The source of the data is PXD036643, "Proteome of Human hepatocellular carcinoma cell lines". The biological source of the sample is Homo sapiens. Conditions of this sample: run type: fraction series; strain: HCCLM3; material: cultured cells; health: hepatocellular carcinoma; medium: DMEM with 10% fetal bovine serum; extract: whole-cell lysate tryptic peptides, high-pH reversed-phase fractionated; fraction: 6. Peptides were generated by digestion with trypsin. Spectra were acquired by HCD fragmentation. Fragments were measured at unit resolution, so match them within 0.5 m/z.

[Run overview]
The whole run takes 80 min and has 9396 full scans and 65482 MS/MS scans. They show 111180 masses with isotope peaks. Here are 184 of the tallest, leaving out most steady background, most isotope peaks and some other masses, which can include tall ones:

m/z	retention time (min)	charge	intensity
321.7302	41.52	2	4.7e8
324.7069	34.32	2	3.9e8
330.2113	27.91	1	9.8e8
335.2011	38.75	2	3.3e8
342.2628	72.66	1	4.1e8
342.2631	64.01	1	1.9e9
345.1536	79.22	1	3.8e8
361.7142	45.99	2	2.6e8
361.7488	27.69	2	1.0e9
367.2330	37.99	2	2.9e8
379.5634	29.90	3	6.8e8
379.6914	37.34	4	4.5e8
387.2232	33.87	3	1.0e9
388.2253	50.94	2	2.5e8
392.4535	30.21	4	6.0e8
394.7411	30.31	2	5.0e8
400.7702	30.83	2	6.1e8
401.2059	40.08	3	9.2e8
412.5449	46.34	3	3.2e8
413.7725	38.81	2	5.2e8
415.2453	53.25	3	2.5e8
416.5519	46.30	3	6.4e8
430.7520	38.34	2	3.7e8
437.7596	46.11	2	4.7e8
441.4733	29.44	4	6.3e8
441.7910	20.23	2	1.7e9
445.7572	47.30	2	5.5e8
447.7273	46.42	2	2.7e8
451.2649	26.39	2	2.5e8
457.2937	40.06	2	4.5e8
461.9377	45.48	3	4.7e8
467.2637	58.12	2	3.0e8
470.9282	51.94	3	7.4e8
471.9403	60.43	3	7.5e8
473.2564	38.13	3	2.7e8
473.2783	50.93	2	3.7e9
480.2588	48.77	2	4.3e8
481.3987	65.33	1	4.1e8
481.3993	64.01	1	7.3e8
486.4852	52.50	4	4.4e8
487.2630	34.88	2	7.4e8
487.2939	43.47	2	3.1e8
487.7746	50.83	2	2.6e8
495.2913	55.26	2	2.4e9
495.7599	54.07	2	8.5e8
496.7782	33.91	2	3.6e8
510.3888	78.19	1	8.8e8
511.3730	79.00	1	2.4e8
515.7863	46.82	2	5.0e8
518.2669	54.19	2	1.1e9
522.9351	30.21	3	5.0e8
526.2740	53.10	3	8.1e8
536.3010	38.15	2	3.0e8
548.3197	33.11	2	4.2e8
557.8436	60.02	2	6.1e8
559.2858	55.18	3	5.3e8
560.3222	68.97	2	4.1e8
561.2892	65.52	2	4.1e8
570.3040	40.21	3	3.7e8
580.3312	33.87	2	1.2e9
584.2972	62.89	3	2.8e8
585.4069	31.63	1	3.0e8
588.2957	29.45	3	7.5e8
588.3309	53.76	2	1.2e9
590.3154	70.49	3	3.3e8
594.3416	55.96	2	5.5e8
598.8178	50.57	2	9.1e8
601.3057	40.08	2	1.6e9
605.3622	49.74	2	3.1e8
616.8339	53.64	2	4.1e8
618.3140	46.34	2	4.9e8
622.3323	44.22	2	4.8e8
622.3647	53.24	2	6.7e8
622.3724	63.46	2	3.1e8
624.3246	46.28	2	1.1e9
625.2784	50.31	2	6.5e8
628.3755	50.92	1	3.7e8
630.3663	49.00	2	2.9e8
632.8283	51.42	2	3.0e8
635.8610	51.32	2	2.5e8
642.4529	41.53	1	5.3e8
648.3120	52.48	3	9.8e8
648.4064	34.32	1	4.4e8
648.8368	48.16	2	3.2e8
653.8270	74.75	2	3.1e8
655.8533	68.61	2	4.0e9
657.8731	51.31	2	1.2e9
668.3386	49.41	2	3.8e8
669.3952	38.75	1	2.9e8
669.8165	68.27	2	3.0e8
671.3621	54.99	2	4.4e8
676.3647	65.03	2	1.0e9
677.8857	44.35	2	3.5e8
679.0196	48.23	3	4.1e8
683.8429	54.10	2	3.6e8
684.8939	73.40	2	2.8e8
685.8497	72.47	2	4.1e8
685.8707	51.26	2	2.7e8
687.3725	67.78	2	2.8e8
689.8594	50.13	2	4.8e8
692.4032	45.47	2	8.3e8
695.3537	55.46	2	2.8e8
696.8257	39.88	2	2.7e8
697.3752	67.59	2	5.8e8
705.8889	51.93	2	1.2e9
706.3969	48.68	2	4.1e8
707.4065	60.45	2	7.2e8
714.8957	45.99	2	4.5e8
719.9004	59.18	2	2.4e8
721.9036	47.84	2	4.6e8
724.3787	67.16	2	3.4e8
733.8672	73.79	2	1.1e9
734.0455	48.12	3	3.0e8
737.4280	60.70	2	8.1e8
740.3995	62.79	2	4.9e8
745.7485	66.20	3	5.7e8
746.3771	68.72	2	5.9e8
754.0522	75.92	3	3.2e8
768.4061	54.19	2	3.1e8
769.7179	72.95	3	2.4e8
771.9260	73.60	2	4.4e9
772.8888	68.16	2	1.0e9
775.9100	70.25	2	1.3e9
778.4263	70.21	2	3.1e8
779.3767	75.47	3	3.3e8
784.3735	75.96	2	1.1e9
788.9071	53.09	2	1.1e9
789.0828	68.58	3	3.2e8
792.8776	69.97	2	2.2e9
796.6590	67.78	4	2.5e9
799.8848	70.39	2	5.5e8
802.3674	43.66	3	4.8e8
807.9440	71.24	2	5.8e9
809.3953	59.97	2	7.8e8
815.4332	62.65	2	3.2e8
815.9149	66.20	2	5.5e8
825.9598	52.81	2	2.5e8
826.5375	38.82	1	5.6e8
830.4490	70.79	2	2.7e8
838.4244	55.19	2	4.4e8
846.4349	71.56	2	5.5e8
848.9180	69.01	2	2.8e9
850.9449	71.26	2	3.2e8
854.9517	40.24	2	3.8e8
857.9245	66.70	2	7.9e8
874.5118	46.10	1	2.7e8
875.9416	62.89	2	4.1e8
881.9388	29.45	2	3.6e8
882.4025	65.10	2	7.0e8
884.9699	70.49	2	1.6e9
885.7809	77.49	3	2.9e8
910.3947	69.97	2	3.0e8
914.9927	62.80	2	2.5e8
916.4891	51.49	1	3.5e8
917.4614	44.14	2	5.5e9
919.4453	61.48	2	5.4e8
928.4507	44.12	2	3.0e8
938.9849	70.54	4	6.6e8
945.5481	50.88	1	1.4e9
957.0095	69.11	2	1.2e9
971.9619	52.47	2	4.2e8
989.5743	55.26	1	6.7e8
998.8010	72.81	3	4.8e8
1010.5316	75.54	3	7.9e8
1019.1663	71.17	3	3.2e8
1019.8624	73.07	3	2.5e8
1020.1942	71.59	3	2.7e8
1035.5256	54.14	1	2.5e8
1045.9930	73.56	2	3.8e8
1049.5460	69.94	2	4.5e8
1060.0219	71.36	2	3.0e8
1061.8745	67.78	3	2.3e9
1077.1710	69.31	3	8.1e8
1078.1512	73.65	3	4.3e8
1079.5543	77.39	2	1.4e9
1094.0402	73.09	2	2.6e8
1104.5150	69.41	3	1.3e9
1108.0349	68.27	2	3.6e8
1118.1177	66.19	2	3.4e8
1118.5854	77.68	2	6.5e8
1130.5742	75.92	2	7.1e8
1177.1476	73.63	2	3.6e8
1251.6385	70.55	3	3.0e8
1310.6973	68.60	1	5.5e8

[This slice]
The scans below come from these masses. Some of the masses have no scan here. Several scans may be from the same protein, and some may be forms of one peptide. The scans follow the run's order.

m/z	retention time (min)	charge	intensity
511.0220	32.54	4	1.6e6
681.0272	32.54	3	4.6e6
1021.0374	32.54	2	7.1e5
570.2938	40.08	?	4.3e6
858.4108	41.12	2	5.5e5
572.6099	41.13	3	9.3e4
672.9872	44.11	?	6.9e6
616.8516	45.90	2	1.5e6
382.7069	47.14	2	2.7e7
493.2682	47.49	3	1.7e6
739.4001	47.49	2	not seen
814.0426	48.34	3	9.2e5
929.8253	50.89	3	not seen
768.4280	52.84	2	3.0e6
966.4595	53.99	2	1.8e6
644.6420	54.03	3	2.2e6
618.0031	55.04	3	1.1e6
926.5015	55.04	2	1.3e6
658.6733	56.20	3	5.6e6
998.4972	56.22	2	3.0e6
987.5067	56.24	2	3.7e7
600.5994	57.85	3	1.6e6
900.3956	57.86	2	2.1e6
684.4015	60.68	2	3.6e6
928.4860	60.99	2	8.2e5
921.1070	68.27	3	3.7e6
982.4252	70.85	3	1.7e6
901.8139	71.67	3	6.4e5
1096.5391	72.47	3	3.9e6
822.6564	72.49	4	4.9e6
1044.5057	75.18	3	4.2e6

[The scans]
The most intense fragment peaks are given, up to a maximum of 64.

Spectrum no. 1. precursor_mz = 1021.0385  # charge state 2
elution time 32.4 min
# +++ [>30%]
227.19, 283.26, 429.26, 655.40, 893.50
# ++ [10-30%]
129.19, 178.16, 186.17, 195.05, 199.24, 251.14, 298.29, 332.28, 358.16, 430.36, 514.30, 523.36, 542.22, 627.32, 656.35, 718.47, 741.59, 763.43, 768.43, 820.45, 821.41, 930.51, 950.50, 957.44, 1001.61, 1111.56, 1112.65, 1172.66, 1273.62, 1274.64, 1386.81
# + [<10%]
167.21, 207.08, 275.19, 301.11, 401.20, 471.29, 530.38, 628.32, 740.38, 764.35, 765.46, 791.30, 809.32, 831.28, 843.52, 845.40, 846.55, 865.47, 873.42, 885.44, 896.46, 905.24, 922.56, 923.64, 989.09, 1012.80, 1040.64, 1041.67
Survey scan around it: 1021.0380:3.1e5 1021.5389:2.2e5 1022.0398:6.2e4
Peak assignments: 275.19 [y2] | 332.28 [y3] | 429.26 [y4] | 530.38 [y5] | 718.47 [y7] | 930.51 [y9] | 1001.61 [y10] | 1172.66 [y12] | 1273.62 [y13] | 1386.81 [y14] | 227.19 [b2] | 298.29 [b3] | 655.40 [b6] | 768.43 [b7] | 1040.64 [b10] | 1111.56 [b11] | 199.24 [a2] | 627.32 [a6] | 740.38 [a7] | 430.36 [y4 13C] | 656.35 [b6 13C] | 1112.65 [b11 13C] | 1274.64 [y13 13C]
Best hit: LIAYGHLTGNAPDSTTPGKK, firm
Source protein: Brefeldin A-inhibited guanine nucleotide-exchange protein 1 (ARFGEF1, Q9Y6D6)

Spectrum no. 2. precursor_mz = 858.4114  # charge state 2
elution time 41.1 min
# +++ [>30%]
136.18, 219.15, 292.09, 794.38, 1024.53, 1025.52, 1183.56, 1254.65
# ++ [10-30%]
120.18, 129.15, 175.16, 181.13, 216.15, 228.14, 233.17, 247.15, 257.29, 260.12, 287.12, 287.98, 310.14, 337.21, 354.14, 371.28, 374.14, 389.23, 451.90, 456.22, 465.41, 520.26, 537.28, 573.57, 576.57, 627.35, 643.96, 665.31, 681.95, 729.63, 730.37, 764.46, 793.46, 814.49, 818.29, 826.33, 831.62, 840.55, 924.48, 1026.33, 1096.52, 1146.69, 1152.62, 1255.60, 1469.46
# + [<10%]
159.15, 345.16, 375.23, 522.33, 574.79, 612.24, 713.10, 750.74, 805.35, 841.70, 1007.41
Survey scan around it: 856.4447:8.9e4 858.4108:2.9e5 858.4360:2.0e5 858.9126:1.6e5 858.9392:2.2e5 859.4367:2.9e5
Peak assignments: 175.16 [y1] | 374.14 [y3] | 537.28 [y4] | 665.31 [y5] | 793.46 [y6] | 924.48 [y7] | 1025.52 [y8] | 1096.52 [y9] | 1183.56 [y10] | 1254.65 [y11] | 247.15 [b2] | 520.26 [y4-NH3] | 219.15 [a2] | 136.18 [imm Y] | 1026.33 [y8 13C] | 1255.60 [y11 13C]
Best hit: FVSQASATMQQYAQR, firm
Source protein: Oxidation resistance protein 1 (OXR1, Q8N573)

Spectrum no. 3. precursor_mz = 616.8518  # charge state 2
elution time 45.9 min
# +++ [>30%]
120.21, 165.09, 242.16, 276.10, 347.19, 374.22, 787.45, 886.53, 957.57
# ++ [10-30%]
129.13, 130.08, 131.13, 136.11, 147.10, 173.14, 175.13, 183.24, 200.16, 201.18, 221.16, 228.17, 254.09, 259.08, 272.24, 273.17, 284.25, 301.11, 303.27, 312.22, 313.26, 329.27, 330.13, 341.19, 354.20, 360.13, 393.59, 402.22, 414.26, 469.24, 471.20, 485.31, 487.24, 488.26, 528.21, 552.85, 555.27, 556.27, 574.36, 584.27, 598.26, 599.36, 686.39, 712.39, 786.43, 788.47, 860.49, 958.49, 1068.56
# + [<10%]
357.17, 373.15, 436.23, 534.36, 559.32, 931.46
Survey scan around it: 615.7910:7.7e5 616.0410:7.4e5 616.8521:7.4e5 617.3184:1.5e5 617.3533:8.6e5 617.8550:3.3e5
Peak assignments: 147.10 [y1] | 303.27 [y3] | 374.22 [y4] | 487.24 [y5] | 686.39 [y7] | 787.45 [y8] | 886.53 [y9] | 957.57 [y10] | 276.10 [b2] | 347.19 [b3] | 129.13 [y1-H2O] | 228.17 [y2-H2O] | 357.17 [y4-NH3] | 469.24 [y5-H2O] | 259.08 [b2-NH3] | 1068.56 [b11-H2O or y11-NH3] | 788.47 [y8 13C] | 958.49 [y10 13C]
Best hit: FQAVTAQLAGVK, firm
Source protein: Tudor domain-containing protein 7 (TDRD7, Q8NHU6)

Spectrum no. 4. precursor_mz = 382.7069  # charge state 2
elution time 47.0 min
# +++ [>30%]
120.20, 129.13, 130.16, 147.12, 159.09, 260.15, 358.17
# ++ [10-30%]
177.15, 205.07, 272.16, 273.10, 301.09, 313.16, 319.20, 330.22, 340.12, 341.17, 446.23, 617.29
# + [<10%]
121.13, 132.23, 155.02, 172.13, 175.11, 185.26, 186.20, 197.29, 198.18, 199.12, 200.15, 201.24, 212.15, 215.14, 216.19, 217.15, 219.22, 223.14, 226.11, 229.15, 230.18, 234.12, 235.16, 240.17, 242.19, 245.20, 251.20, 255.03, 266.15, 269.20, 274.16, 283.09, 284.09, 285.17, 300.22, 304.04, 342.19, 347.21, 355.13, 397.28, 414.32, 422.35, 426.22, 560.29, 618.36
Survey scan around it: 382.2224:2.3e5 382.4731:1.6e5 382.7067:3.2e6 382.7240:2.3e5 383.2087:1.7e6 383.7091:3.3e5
Peak assignments: none made
Best hit: not identified

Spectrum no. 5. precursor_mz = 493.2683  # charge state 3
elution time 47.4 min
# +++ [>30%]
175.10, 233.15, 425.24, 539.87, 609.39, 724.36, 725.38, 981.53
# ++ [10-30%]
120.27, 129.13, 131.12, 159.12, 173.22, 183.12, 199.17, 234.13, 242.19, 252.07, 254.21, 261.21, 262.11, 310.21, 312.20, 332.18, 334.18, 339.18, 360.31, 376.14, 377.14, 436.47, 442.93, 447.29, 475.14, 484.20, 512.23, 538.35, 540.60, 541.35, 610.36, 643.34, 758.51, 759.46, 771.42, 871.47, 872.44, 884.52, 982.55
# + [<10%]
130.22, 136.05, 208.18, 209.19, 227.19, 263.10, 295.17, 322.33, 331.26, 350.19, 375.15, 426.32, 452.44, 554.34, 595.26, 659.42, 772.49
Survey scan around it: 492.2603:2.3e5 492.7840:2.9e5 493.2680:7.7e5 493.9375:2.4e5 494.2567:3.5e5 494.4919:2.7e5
Peak assignments: 175.10 [y1] | 262.11 [y2] | 375.15 [y3] | 512.23 [y4] | 643.34 [y5] | 771.42 [y6] | 884.52 [y7] | 442.93 [y7++] | 981.53 [y8] | 539.87 [y9++] | 159.12 [b2] | 131.12 [a2] | 772.49 [y6 13C] | 982.55 [y8 13C]
Best hit: ASLQPPLQMHLSR, firm
Source protein: Tudor domain-containing protein 7 (TDRD7, Q8NHU6)

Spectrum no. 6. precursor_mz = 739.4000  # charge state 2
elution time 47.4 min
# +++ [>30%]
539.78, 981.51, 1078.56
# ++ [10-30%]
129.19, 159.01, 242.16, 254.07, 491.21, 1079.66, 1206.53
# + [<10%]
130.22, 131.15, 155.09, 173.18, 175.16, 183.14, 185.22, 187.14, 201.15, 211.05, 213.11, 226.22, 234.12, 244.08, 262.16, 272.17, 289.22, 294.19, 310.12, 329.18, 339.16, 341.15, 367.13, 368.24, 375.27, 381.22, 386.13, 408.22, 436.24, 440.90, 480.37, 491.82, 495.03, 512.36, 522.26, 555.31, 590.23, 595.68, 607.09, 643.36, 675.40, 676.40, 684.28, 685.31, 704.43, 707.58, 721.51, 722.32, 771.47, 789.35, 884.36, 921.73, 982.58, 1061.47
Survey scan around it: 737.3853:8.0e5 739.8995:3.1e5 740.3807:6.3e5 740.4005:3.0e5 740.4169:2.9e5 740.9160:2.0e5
Same neutral mass as scan 5, at another charge and at about the same time. Recurring here: that scan's y2, y3, y4, y5, y6, y7, y8 and y9++.
Peak assignments: 175.16 [y1] | 262.16 [y2] | 375.27 [y3] | 512.36 [y4] | 643.36 [y5] | 771.47 [y6] | 884.36 [y7] | 981.51 [y8] | 491.21 [y8++] | 1078.56 [y9] | 539.78 [y9++] | 1206.53 [y10] | 159.01 [b2] | 272.17 [b3] | 707.58 [b7] | 1061.47 [y9-NH3] | 254.07 [b3-H2O] | 480.37 [b5-NH3] | 131.15 [a2] | 982.58 [y8 13C] | 1079.66 [y9 13C]
Best hit: ASLQPPLQMHLSR, firm
Source protein: Tudor domain-containing protein 7 (TDRD7, Q8NHU6)

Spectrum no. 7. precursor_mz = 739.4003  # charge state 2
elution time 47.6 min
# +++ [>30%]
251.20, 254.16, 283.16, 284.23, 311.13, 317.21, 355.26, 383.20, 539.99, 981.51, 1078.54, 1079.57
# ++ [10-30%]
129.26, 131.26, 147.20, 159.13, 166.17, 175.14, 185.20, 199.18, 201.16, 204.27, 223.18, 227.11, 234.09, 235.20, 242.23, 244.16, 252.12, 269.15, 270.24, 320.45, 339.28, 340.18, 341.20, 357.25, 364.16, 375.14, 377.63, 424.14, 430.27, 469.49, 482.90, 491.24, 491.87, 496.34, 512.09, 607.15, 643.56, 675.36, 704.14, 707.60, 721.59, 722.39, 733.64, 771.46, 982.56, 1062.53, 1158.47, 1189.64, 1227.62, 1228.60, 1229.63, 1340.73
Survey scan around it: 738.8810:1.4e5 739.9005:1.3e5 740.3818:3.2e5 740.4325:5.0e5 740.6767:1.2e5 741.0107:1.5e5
The same precursor as scan 6 and at about the same time. Recurring here: scan 6's y1, y3, y4, y6, y8, y8++, y9 and y9++.
Peak assignments: 175.14 [y1] | 375.14 [y3] | 512.09 [y4] | 771.46 [y6] | 981.51 [y8] | 491.24 [y8++] | 1078.54 [y9] | 539.99 [y9++] | 704.14 [y12++] | 159.13 [b2] | 707.60 [b7] | 357.25 [y3-H2O] | 1189.64 [y10-NH3] | 254.16 [b3-H2O] | 383.20 [b4-NH3] | 131.26 [a2] | 244.16 [a3 or y2-H2O] | 643.56 [y5 or b12-H2O++] | 982.56 [y8 13C] | 1079.57 [y9 13C]
Best hit: ASLQPPLQMHLSR, firm
Source protein: Tudor domain-containing protein 7 (TDRD7, Q8NHU6)

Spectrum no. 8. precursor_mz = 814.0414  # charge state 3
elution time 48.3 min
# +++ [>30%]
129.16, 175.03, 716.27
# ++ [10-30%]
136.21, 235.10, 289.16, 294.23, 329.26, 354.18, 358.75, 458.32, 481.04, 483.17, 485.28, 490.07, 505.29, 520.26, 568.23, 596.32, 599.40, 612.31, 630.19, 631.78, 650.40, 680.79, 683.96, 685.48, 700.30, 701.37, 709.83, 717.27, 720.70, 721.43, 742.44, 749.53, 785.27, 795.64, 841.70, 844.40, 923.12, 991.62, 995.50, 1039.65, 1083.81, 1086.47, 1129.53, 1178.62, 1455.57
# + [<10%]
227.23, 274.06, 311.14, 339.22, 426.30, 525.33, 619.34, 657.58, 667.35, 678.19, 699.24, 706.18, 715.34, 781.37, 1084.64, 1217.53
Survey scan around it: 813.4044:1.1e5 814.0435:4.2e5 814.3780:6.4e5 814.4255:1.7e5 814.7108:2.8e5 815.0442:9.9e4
Peak assignments: none made
Best hit: no peptide assigned

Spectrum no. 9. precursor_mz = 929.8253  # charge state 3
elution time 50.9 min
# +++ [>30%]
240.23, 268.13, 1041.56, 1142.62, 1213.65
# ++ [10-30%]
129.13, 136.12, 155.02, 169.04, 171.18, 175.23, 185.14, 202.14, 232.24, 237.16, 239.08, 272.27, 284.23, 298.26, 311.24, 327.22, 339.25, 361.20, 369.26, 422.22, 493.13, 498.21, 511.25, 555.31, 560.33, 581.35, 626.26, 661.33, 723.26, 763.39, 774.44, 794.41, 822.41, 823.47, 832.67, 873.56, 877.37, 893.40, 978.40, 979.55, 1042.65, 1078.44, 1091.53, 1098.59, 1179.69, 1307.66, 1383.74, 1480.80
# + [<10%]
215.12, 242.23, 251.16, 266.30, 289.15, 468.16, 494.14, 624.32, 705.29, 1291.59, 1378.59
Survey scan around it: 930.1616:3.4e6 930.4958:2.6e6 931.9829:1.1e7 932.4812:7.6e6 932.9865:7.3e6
Peak assignments: 175.23 [y1] | 289.15 [y2] | 560.33 [y5] | 661.33 [y6] | 774.44 [y7] | 873.56 [y8] | 1041.56 [y10] | 1142.62 [y11] | 1213.65 [y12] | 1383.74 [y14] | 1480.80 [y15] | 202.14 [b2] | 723.26 [b7] | 822.41 [b8] | 893.40 [b9] | 1078.44 [b11] | 1179.69 [b12] | 468.16 [b5-NH3] | 705.29 [b7-H2O] | 794.41 [a8] | 1307.66 [b13 or b27++] | 1042.65 [y10 13C]
Best hit: SNSPVTHVAANTQPGLATPAVITVTANR, firm
Source protein: Lipopolysaccharide-responsive and beige-like anchor protein (LRBA, P50851)

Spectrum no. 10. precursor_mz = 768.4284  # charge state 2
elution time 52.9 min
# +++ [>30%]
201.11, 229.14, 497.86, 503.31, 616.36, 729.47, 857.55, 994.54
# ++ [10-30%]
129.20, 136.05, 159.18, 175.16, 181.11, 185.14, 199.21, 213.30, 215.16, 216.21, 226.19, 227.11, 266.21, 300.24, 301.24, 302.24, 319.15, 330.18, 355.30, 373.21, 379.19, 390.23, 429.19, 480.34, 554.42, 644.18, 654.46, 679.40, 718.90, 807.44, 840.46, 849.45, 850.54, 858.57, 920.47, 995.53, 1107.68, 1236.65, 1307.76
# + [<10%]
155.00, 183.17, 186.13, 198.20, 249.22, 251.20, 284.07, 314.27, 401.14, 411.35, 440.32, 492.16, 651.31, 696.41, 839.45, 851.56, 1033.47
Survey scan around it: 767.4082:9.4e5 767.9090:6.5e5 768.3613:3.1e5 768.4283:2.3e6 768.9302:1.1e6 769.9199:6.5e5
Peak assignments: 175.16 [y1] | 319.15 [y3] | 390.23 [y4] | 503.31 [y5] | 616.36 [y6] | 729.47 [y7] | 857.55 [y8] | 994.54 [y9] | 497.86 [y9++] | 1107.68 [y10] | 554.42 [y10++] | 1236.65 [y11] | 1307.76 [y12] | 654.46 [y12++] | 718.90 [y13++] | 229.14 [b2] | 300.24 [b3] | 429.19 [b4] | 679.40 [b6] | 807.44 [b7] | 920.47 [b8] | 1033.47 [b9] | 215.16 [y2-NH3] | 373.21 [y4-NH3] | 201.11 [a2] | 401.14 [a4] | 651.31 [a6] | 858.57 [y8 13C] | 995.53 [y9 13C]
Best hit: VEAELHQLLLASGR, firm
Source protein: Leucine-rich repeat-containing protein 14 (LRRC14, Q15048)

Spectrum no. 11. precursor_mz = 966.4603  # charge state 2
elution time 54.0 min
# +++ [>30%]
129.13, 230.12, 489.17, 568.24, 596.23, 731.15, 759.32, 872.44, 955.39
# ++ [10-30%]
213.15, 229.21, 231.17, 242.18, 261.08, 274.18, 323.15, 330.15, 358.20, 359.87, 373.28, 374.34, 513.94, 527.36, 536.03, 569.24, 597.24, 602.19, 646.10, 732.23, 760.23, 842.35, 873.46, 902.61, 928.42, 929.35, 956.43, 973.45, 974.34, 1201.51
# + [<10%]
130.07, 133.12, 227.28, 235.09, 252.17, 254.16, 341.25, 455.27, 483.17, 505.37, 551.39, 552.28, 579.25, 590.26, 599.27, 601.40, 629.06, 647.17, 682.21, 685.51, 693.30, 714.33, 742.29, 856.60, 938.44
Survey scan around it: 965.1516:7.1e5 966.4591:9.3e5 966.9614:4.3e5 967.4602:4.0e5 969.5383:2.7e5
Peak assignments: 133.12 [y1] | 230.12 [y2] | 358.20 [y3] | 274.18 [b2] | 596.23 [b5] | 759.32 [b6] | 872.44 [b7] | 973.45 [b8] | 1201.51 [b10] | 601.40 [b10++] | 714.33 [y6-NH3] | 579.25 [b5-NH3] | 742.29 [b6-NH3] | 955.39 [b8-H2O] | 568.24 [a5] | 597.24 [b5 13C] | 760.23 [b6 13C] | 873.46 [b7 13C]
Best hit: IC[Carbamidomethyl]ANHYITPMMELKPN, firm
Source protein: Ran-specific GTPase-activating protein (RANBP1, P43487)

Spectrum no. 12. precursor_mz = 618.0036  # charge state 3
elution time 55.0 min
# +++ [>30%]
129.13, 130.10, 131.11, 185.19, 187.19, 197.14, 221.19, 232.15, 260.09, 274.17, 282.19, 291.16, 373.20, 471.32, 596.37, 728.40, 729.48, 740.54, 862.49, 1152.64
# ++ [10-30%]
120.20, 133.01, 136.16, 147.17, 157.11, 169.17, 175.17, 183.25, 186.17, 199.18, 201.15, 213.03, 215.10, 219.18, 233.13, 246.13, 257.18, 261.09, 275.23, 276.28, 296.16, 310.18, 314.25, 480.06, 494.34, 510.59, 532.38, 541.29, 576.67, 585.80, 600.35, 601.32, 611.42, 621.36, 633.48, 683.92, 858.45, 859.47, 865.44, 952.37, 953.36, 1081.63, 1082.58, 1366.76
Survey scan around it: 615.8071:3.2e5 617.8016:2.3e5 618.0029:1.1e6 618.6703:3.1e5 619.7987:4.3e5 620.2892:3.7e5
Peak assignments: 147.17 [y1] | 291.16 [y3] | 532.38 [y5] | 728.40 [y7] | 865.44 [y8] | 1081.63 [y10] | 541.29 [y10++] | 1152.64 [y11] | 576.67 [y11++] | 633.48 [y12++] | 1366.76 [y13] | 683.92 [y13++] | 740.54 [y14++] | 274.17 [b2] | 373.20 [b3] | 611.42 [b11++] | 129.13 [y1-H2O] | 246.13 [a2] | 187.19 [b3++ or y2-NH3] | 494.34 [b9++ or y14+++] | 1082.58 [y10 13C]
Best hit: IC[Carbamidomethyl]VITLAESHPVLQSGK, firm
Source protein: Protein Abitram (ABITRAM, Q9NX38)

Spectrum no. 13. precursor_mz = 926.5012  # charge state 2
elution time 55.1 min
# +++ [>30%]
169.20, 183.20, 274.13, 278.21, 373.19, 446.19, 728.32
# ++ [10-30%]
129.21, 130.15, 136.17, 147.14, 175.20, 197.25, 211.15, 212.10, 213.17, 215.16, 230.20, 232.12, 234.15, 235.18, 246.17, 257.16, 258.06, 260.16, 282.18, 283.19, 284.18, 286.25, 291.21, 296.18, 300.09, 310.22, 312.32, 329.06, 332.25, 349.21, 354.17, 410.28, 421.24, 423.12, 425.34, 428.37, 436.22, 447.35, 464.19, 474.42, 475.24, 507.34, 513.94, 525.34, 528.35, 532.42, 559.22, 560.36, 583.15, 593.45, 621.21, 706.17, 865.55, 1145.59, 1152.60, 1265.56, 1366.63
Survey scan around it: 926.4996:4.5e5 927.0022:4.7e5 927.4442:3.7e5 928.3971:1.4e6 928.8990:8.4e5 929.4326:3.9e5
Same neutral mass as scan 12, in a different charge state and at about the same time. Shared peaks include scan 12's b2, b3, y1, y3, y7, y8, y11 and y13.
Peak assignments: 147.14 [y1] | 291.21 [y3] | 728.32 [y7] | 865.55 [y8] | 1152.60 [y11] | 1265.56 [y12] | 1366.63 [y13] | 274.13 [b2] | 373.19 [b3] | 129.21 [y1-H2O] | 246.17 [a2] | 532.42 [y5 or y10-H2O++]
Best hit: IC[Carbamidomethyl]VITLAESHPVLQSGK, firm
Source protein: Protein Abitram (ABITRAM, Q9NX38)

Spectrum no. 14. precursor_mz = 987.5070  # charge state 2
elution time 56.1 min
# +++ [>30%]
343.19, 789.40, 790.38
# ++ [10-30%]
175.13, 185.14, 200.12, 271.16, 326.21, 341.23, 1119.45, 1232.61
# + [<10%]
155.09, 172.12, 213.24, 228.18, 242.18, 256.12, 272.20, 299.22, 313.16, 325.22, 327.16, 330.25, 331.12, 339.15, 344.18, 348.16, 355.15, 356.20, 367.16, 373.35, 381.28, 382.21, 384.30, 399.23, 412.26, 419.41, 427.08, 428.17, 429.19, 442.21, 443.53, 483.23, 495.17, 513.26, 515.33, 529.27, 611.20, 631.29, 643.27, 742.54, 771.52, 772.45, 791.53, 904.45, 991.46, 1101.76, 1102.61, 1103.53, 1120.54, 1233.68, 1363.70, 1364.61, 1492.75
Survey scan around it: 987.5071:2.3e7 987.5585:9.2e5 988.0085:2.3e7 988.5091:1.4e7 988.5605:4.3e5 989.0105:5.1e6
Peak assignments: 175.13 [y1] | 343.19 [y3] | 442.21 [y4] | 529.27 [y5] | 789.40 [y7] | 904.45 [y8] | 991.46 [y9] | 1119.45 [y10] | 1232.61 [y11] | 1363.70 [y12] | 213.24 [b2] | 341.23 [b3] | 412.26 [b4] | 483.23 [b5] | 611.20 [b6] | 228.18 [y2-H2O] | 325.22 [y3-H2O] | 326.21 [y3-NH3] | 772.45 [y7-NH3] | 185.14 [a2] | 313.16 [a3] | 384.30 [a4] | 790.38 [y7 13C] | 1120.54 [y10 13C] | 1233.68 [y11 13C] | 1364.61 [y12 13C]
Best hit: LVQAAQMLQSDPYSVPAR, firm
Source protein: Vinculin (VCL, P18206)

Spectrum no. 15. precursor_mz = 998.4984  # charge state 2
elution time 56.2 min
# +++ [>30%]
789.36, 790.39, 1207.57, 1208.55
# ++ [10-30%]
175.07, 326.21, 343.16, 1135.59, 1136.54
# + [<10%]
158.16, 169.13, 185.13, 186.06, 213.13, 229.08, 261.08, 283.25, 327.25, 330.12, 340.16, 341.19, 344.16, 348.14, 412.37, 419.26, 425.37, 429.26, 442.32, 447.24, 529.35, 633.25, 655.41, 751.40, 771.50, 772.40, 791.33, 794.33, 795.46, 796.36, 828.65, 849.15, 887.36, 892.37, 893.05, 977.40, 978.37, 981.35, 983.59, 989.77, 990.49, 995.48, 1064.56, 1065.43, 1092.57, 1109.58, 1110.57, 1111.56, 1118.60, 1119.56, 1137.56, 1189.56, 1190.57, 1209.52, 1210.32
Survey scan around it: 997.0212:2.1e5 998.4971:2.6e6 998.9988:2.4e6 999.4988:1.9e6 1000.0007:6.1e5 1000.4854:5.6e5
Peak assignments: none made
Best hit: no peptide assigned

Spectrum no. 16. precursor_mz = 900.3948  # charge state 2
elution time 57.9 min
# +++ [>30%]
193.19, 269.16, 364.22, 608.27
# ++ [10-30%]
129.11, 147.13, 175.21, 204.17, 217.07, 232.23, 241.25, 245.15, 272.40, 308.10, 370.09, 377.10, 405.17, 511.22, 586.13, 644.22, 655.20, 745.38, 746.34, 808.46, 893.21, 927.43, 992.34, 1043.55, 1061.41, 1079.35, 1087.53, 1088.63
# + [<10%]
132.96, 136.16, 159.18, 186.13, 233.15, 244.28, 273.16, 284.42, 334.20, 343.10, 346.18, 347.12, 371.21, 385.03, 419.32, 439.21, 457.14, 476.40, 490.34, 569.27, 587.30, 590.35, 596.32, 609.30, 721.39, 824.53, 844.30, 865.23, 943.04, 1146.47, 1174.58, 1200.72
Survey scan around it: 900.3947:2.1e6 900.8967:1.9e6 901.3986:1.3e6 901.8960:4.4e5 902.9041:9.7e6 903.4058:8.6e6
Peak assignments: 147.13 [y1] | 204.17 [y2] | 364.22 [y3] | 511.22 [y4] | 608.27 [y5] | 721.39 [y6] | 808.46 [y7] | 269.16 [b2] | 370.09 [b3] | 457.14 [b4] | 586.13 [b5] | 746.34 [b6] | 893.21 [b7] | 992.34 [b8] | 1079.35 [b9] | 129.11 [y1-H2O] | 186.13 [y2-H2O] | 346.18 [y3-H2O] | 590.35 [y5-H2O] | 439.21 [b4-H2O] | 569.27 [b5-NH3] | 1061.41 [b9-H2O] | 1174.58 [b10-H2O] | 241.25 [a2] | 609.30 [y5 13C]
Best hit: HMTSEC[Carbamidomethyl]FVSLPFC[Carbamidomethyl]GK, firm
Source protein: Tudor domain-containing protein 7 (TDRD7, Q8NHU6)

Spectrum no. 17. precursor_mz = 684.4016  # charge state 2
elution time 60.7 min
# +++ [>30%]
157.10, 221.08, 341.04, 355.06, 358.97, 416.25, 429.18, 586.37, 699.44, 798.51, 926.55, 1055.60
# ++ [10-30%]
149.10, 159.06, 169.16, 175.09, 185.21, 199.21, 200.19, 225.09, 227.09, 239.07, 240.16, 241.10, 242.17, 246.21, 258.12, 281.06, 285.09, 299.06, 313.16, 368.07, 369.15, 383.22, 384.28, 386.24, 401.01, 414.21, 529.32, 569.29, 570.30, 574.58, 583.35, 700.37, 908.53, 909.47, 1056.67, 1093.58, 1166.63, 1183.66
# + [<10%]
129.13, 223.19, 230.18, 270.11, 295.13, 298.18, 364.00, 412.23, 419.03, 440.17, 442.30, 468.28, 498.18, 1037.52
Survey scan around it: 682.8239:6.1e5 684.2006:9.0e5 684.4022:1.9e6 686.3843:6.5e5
Peak assignments: 175.09 [y1] | 416.25 [y4] | 529.32 [y5] | 586.37 [y6] | 699.44 [y7] | 798.51 [y8] | 926.55 [y9] | 1055.60 [y10] | 1183.66 [y11] | 185.21 [b2] | 313.16 [b3] | 442.30 [b4] | 570.30 [b5] | 270.11 [y2-H2O] | 569.29 [y6-NH3] | 1166.63 [y11-NH3] | 295.13 [b3-H2O] | 285.09 [a3] | 414.21 [a4] | 157.10 [a2 or y1-H2O] | 700.37 [y7 13C] | 1056.67 [y10 13C]
Best hit: AIQEQVLGLGALR, firm
Source protein: Hsp70-binding protein 1 (HSPBP1, Q9NZL4)

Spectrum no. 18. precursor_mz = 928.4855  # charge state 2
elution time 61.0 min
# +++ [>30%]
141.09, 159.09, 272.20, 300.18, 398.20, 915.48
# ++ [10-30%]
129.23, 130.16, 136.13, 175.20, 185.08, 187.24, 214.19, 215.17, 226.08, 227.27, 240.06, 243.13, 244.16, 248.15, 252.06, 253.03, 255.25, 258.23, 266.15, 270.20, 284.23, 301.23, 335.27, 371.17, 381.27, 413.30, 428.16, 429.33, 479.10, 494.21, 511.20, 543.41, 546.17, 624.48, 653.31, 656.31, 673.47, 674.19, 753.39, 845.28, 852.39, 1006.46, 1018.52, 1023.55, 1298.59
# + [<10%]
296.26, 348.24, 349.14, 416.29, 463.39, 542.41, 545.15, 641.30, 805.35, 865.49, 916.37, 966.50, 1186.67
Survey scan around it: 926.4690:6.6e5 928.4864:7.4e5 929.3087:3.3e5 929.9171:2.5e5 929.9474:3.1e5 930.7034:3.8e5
Peak assignments: 284.23 [y2] | 398.20 [y3] | 511.20 [y4] | 624.48 [y5] | 753.39 [y6] | 852.39 [y7] | 966.50 [y8] | 1023.55 [y9] | 1186.67 [y10] | 300.18 [b2] | 413.30 [b3] | 542.41 [b4] | 266.15 [y2-H2O] | 653.31 [b5-NH3] | 272.20 [a2] | 805.35 [a6] | 136.13 [imm Y] | 159.09 [imm W]
Best hit: LWIEQYGNVEIINHK, firm
Source protein: Oxysterol-binding protein-related protein 1 (OSBPL1A, Q9BXW6)

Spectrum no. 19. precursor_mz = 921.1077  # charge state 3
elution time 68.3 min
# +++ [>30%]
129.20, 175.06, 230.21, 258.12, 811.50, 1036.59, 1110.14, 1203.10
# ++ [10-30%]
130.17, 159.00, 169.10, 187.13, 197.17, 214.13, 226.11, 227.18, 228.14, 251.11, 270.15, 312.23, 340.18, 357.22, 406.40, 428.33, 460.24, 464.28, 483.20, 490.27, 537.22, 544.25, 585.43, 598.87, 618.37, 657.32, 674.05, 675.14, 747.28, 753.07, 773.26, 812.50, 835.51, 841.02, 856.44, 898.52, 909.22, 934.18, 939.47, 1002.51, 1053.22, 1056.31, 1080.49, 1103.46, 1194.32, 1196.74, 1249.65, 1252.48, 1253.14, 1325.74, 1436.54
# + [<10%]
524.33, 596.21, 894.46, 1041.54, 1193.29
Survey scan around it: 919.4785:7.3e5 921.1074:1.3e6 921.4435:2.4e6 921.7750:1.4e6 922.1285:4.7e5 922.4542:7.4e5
Peak assignments: 175.06 [y1] | 585.43 [y5] | 811.50 [y7] | 406.40 [y7++] | 939.47 [y8] | 1036.59 [y9] | 1196.74 [y10] | 598.87 [y10++] | 1325.74 [y11] | 898.52 [y15++] | 934.18 [y16++] | 1002.51 [y17++] | 1053.22 [y18++] | 1110.14 [y19++] | 1203.10 [y20++] | 1252.48 [y21++] | 835.51 [y21+++] | 258.12 [b2] | 357.22 [b3] | 657.32 [b5] | 1103.46 [b9] | 1436.54 [b12] | 270.15 [y2-H2O] | 230.21 [a2] | 159.00 [imm W] | 812.50 [y7 13C]
Best hit: AWVWNTHADFADEC[Carbamidomethyl]PKPELLAIR + a sodium ion in place of a proton (+21.982 Da) (site open), good
Source protein: Ran-specific GTPase-activating protein (RANBP1, P43487)

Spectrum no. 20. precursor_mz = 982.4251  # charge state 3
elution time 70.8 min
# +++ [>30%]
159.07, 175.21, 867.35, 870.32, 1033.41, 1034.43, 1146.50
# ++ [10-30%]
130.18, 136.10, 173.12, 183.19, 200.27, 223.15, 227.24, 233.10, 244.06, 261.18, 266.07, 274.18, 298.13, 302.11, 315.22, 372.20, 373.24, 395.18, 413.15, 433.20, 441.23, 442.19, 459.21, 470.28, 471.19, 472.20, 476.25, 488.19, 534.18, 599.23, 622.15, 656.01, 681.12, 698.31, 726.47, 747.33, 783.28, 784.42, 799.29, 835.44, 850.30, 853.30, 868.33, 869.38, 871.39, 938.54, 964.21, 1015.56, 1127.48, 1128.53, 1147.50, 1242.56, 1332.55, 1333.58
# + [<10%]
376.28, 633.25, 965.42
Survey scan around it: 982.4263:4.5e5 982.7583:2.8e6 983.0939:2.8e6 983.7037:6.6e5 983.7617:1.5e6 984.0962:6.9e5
Peak assignments: 175.21 [y1] | 476.25 [y3] | 783.28 [y6] | 870.32 [y7] | 1033.41 [y8] | 1146.50 [y9] | 1332.55 [y10] | 471.19 [b3] | 599.23 [b4] | 867.35 [b7] | 1127.48 [b9] | 1242.56 [b10] | 459.21 [y3-NH3] | 853.30 [y7-NH3] | 1128.53 [y9-H2O] | 850.30 [b7-NH3] | 136.10 [imm Y] | 159.07 [imm W] | 784.42 [y6 13C] | 868.33 [b7 13C] | 871.39 [y7 13C] | 1034.43 [y8 13C] | 1147.50 [y9 13C] | 1333.58 [y10 13C]
Best hit: WFHQGPNPYN[Deamidated]GAQDWIYSGSYWDR, good; WFHQGPN[Deamidated]PYNGAQDWIYSGSYWDR, speculative
The site of the modification is ambiguous.
Source protein: Oxysterol-binding protein-related protein 1 (OSBPL1A, Q9BXW6)

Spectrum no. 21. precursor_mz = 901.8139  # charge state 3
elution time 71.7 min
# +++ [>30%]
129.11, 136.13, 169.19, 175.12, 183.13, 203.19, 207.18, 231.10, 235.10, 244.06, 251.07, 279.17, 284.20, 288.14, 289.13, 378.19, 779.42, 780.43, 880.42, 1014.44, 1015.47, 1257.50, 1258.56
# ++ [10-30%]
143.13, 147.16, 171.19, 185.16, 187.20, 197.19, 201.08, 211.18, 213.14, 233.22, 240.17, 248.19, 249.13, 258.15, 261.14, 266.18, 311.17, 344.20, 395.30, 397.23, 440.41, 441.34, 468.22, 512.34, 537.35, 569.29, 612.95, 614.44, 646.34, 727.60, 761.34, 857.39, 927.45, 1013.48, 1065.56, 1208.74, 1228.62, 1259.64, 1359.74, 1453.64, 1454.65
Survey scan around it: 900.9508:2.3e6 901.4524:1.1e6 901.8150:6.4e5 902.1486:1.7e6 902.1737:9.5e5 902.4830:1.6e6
Peak assignments: 175.12 [y1] | 288.14 [y2] | 614.44 [y5] | 880.42 [y7] | 1065.56 [y9] | 1228.62 [y10] | 171.19 [b2] | 284.20 [b3] | 279.17 [b6++] | 1208.74 [b22++] | 266.18 [b3-H2O] | 143.13 [a2] | 136.13 [imm Y]
Best hit: GILTN[Deamidated]GLVSVYELDYGKHELVNIR, fair
Source protein: Tudor domain-containing protein 7 (TDRD7, Q8NHU6), if the peptide is right

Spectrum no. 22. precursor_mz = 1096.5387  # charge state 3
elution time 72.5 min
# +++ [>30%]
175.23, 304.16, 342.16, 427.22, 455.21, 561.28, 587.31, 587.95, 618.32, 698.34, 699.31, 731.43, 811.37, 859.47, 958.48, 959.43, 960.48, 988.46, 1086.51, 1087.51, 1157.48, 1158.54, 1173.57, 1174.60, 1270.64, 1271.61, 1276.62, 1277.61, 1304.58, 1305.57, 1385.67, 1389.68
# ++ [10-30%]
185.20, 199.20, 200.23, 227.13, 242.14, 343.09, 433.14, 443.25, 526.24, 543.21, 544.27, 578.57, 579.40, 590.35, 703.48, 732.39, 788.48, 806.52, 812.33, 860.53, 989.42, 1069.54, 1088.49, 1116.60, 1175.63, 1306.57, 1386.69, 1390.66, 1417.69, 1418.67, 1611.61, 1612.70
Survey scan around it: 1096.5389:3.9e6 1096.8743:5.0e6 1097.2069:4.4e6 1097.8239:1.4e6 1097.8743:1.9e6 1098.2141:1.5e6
Peak assignments: 175.23 [y1] | 304.16 [y2] | 433.14 [y3] | 561.28 [y4] | 698.34 [y5] | 811.37 [y6] | 958.48 [y7] | 1086.51 [y8] | 1157.48 [y9] | 579.40 [y9++] | 1270.64 [y10] | 1385.67 [y11] | 1611.61 [y13] | 806.52 [y13++] | 455.21 [b4] | 618.32 [b5] | 731.43 [b6] | 859.47 [b7] | 988.46 [b8] | 1116.60 [b9] | 1173.57 [b10] | 587.31 [b10++] | 1304.58 [b11] | 1417.69 [b12] | 788.48 [b14++] | 543.21 [y4-H2O] | 1069.54 [y8-NH3] | 590.35 [a5] | 703.48 [a6] | 699.31 [y5 13C] | 732.39 [b6 13C] | 812.33 [y6 13C] | 860.53 [b7 13C] | 959.43 [y7 13C] | 989.42 [b8 13C] | 1087.51 [y8 13C] | 1158.54 [y9 13C] | 1174.60 [b10 13C] | 1271.61 [y10 13C] | 1305.57 [b11 13C] | 1386.69 [y11 13C] | 1612.70 [y13 13C]
Best hit: RGIQYLQEQGMLGTTPEDIAQFLHQEER, firm
Source protein: Brefeldin A-inhibited guanine nucleotide-exchange protein 1 (ARFGEF1, Q9Y6D6)

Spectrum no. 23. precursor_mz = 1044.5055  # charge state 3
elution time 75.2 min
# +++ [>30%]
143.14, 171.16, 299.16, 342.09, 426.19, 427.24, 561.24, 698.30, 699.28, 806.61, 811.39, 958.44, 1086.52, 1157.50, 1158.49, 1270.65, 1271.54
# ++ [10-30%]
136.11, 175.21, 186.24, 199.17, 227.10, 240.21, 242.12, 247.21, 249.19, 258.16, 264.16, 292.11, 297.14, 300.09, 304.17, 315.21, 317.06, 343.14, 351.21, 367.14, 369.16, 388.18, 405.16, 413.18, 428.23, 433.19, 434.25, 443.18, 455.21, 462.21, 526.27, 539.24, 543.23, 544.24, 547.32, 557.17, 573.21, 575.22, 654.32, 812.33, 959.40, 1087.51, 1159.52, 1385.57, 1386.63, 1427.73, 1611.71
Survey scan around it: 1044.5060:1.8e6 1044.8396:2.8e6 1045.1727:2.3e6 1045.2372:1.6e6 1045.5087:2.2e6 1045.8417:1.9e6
Against scan 22, this peptide measures about 156.10 Da lighter. Recurring here: that scan's y6, y7, y8, y9, y10, y11, y13 and y13++. Shifted by that mass: that scan's b4 to 299.16 (b3 here), b5 to 462.21 (b4 here), b6 to 575.22 (b5 here).
Peak assignments: 175.21 [y1] | 304.17 [y2] | 433.19 [y3] | 561.24 [y4] | 698.30 [y5] | 811.39 [y6] | 958.44 [y7] | 1086.52 [y8] | 1157.50 [y9] | 1270.65 [y10] | 1385.57 [y11] | 1611.71 [y13] | 806.61 [y13++] | 171.16 [b2] | 299.16 [b3] | 462.21 [b4] | 575.22 [b5] | 543.23 [y4-H2O] | 143.14 [a2] | 547.32 [a5] | 136.11 [imm Y] | 699.28 [y5 13C] | 812.33 [y6 13C] | 959.40 [y7 13C] | 1158.49 [y9 13C] | 1271.54 [y10 13C] | 1386.63 [y11 13C]
Best hit: GIQYLQEQGMLGTTPEDIAQFLHQEER, firm
Source protein: Brefeldin A-inhibited guanine nucleotide-exchange protein 1 (ARFGEF1, Q9Y6D6)

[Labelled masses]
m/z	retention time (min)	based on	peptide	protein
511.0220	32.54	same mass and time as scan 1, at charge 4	LIAYGHLTGNAPDSTTPGKK	ARFGEF1
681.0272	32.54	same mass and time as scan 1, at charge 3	LIAYGHLTGNAPDSTTPGKK	ARFGEF1
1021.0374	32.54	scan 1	LIAYGHLTGNAPDSTTPGKK	ARFGEF1
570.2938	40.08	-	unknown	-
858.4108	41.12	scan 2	FVSQASATMQQYAQR	OXR1
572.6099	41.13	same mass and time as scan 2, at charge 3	FVSQASATMQQYAQR	OXR1
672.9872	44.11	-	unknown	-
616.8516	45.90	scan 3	FQAVTAQLAGVK	TDRD7
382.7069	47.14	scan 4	unknown	-
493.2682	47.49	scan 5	ASLQPPLQMHLSR	TDRD7
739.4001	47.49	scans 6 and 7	ASLQPPLQMHLSR	TDRD7
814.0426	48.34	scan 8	unknown	-
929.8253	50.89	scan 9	SNSPVTHVAANTQPGLATPAVITVTANR	LRBA
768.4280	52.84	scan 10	VEAELHQLLLASGR	LRRC14
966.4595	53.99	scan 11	IC[Carbamidomethyl]ANHYITPMMELKPN	RANBP1
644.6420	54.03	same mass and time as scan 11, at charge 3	IC[Carbamidomethyl]ANHYITPMMELKPN	RANBP1
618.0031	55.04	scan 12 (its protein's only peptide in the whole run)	IC[Carbamidomethyl]VITLAESHPVLQSGK	ABITRAM (rests on one peptide)
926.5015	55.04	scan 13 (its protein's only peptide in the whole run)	IC[Carbamidomethyl]VITLAESHPVLQSGK	ABITRAM (rests on one peptide)
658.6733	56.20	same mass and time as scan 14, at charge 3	LVQAAQMLQSDPYSVPAR	VCL
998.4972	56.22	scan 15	unknown	-
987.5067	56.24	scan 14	LVQAAQMLQSDPYSVPAR	VCL
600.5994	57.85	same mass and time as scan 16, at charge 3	HMTSEC[Carbamidomethyl]FVSLPFC[Carbamidomethyl]GK	TDRD7
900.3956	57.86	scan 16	HMTSEC[Carbamidomethyl]FVSLPFC[Carbamidomethyl]GK	TDRD7
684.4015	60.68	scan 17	AIQEQVLGLGALR	HSPBP1
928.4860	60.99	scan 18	LWIEQYGNVEIINHK	OSBPL1A
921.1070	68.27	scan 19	AWVWNTHADFADEC[Carbamidomethyl]PKPELLAIR with a sodium ion in place of a proton (+21.982 Da) (unlocalised)	RANBP1
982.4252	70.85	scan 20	WFHQGPNPYN[Deamidated]GAQDWIYSGSYWDR (site uncertain)	OSBPL1A
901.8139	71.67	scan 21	GILTN[Deamidated]GLVSVYELDYGKHELVNIR (uncertain)	TDRD7, if the peptide is right
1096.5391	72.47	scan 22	RGIQYLQEQGMLGTTPEDIAQFLHQEER	ARFGEF1
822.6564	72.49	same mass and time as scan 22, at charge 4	RGIQYLQEQGMLGTTPEDIAQFLHQEER	ARFGEF1
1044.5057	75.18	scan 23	GIQYLQEQGMLGTTPEDIAQFLHQEER	ARFGEF1

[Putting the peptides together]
- Scans 1, 22 and 23: 3 peptides of Brefeldin A-inhibited guanine nucleotide-exchange protein 1 (ARFGEF1, Q9Y6D6). These scans cover residues 106-125 and 715-742 of its 1849 residues.
- Scans 3, 5, 6, 7 and 16: 3 peptides of Tudor domain-containing protein 7 (TDRD7, Q8NHU6). These scans cover residues 193-205, 694-708 and 1017-1028 of its 1098 residues. Scan 21 may belong here too.
- Scans 11 and 19: 2 peptides of Ran-specific GTPase-activating protein (RANBP1, P43487). These scans cover residues 98-113 and 119-141 of its 201 residues.
- Scans 18 and 20: 2 peptides of Oxysterol-binding protein-related protein 1 (OSBPL1A, Q9BXW6). These scans cover residues 720-734 and 918-941 of its 950 residues.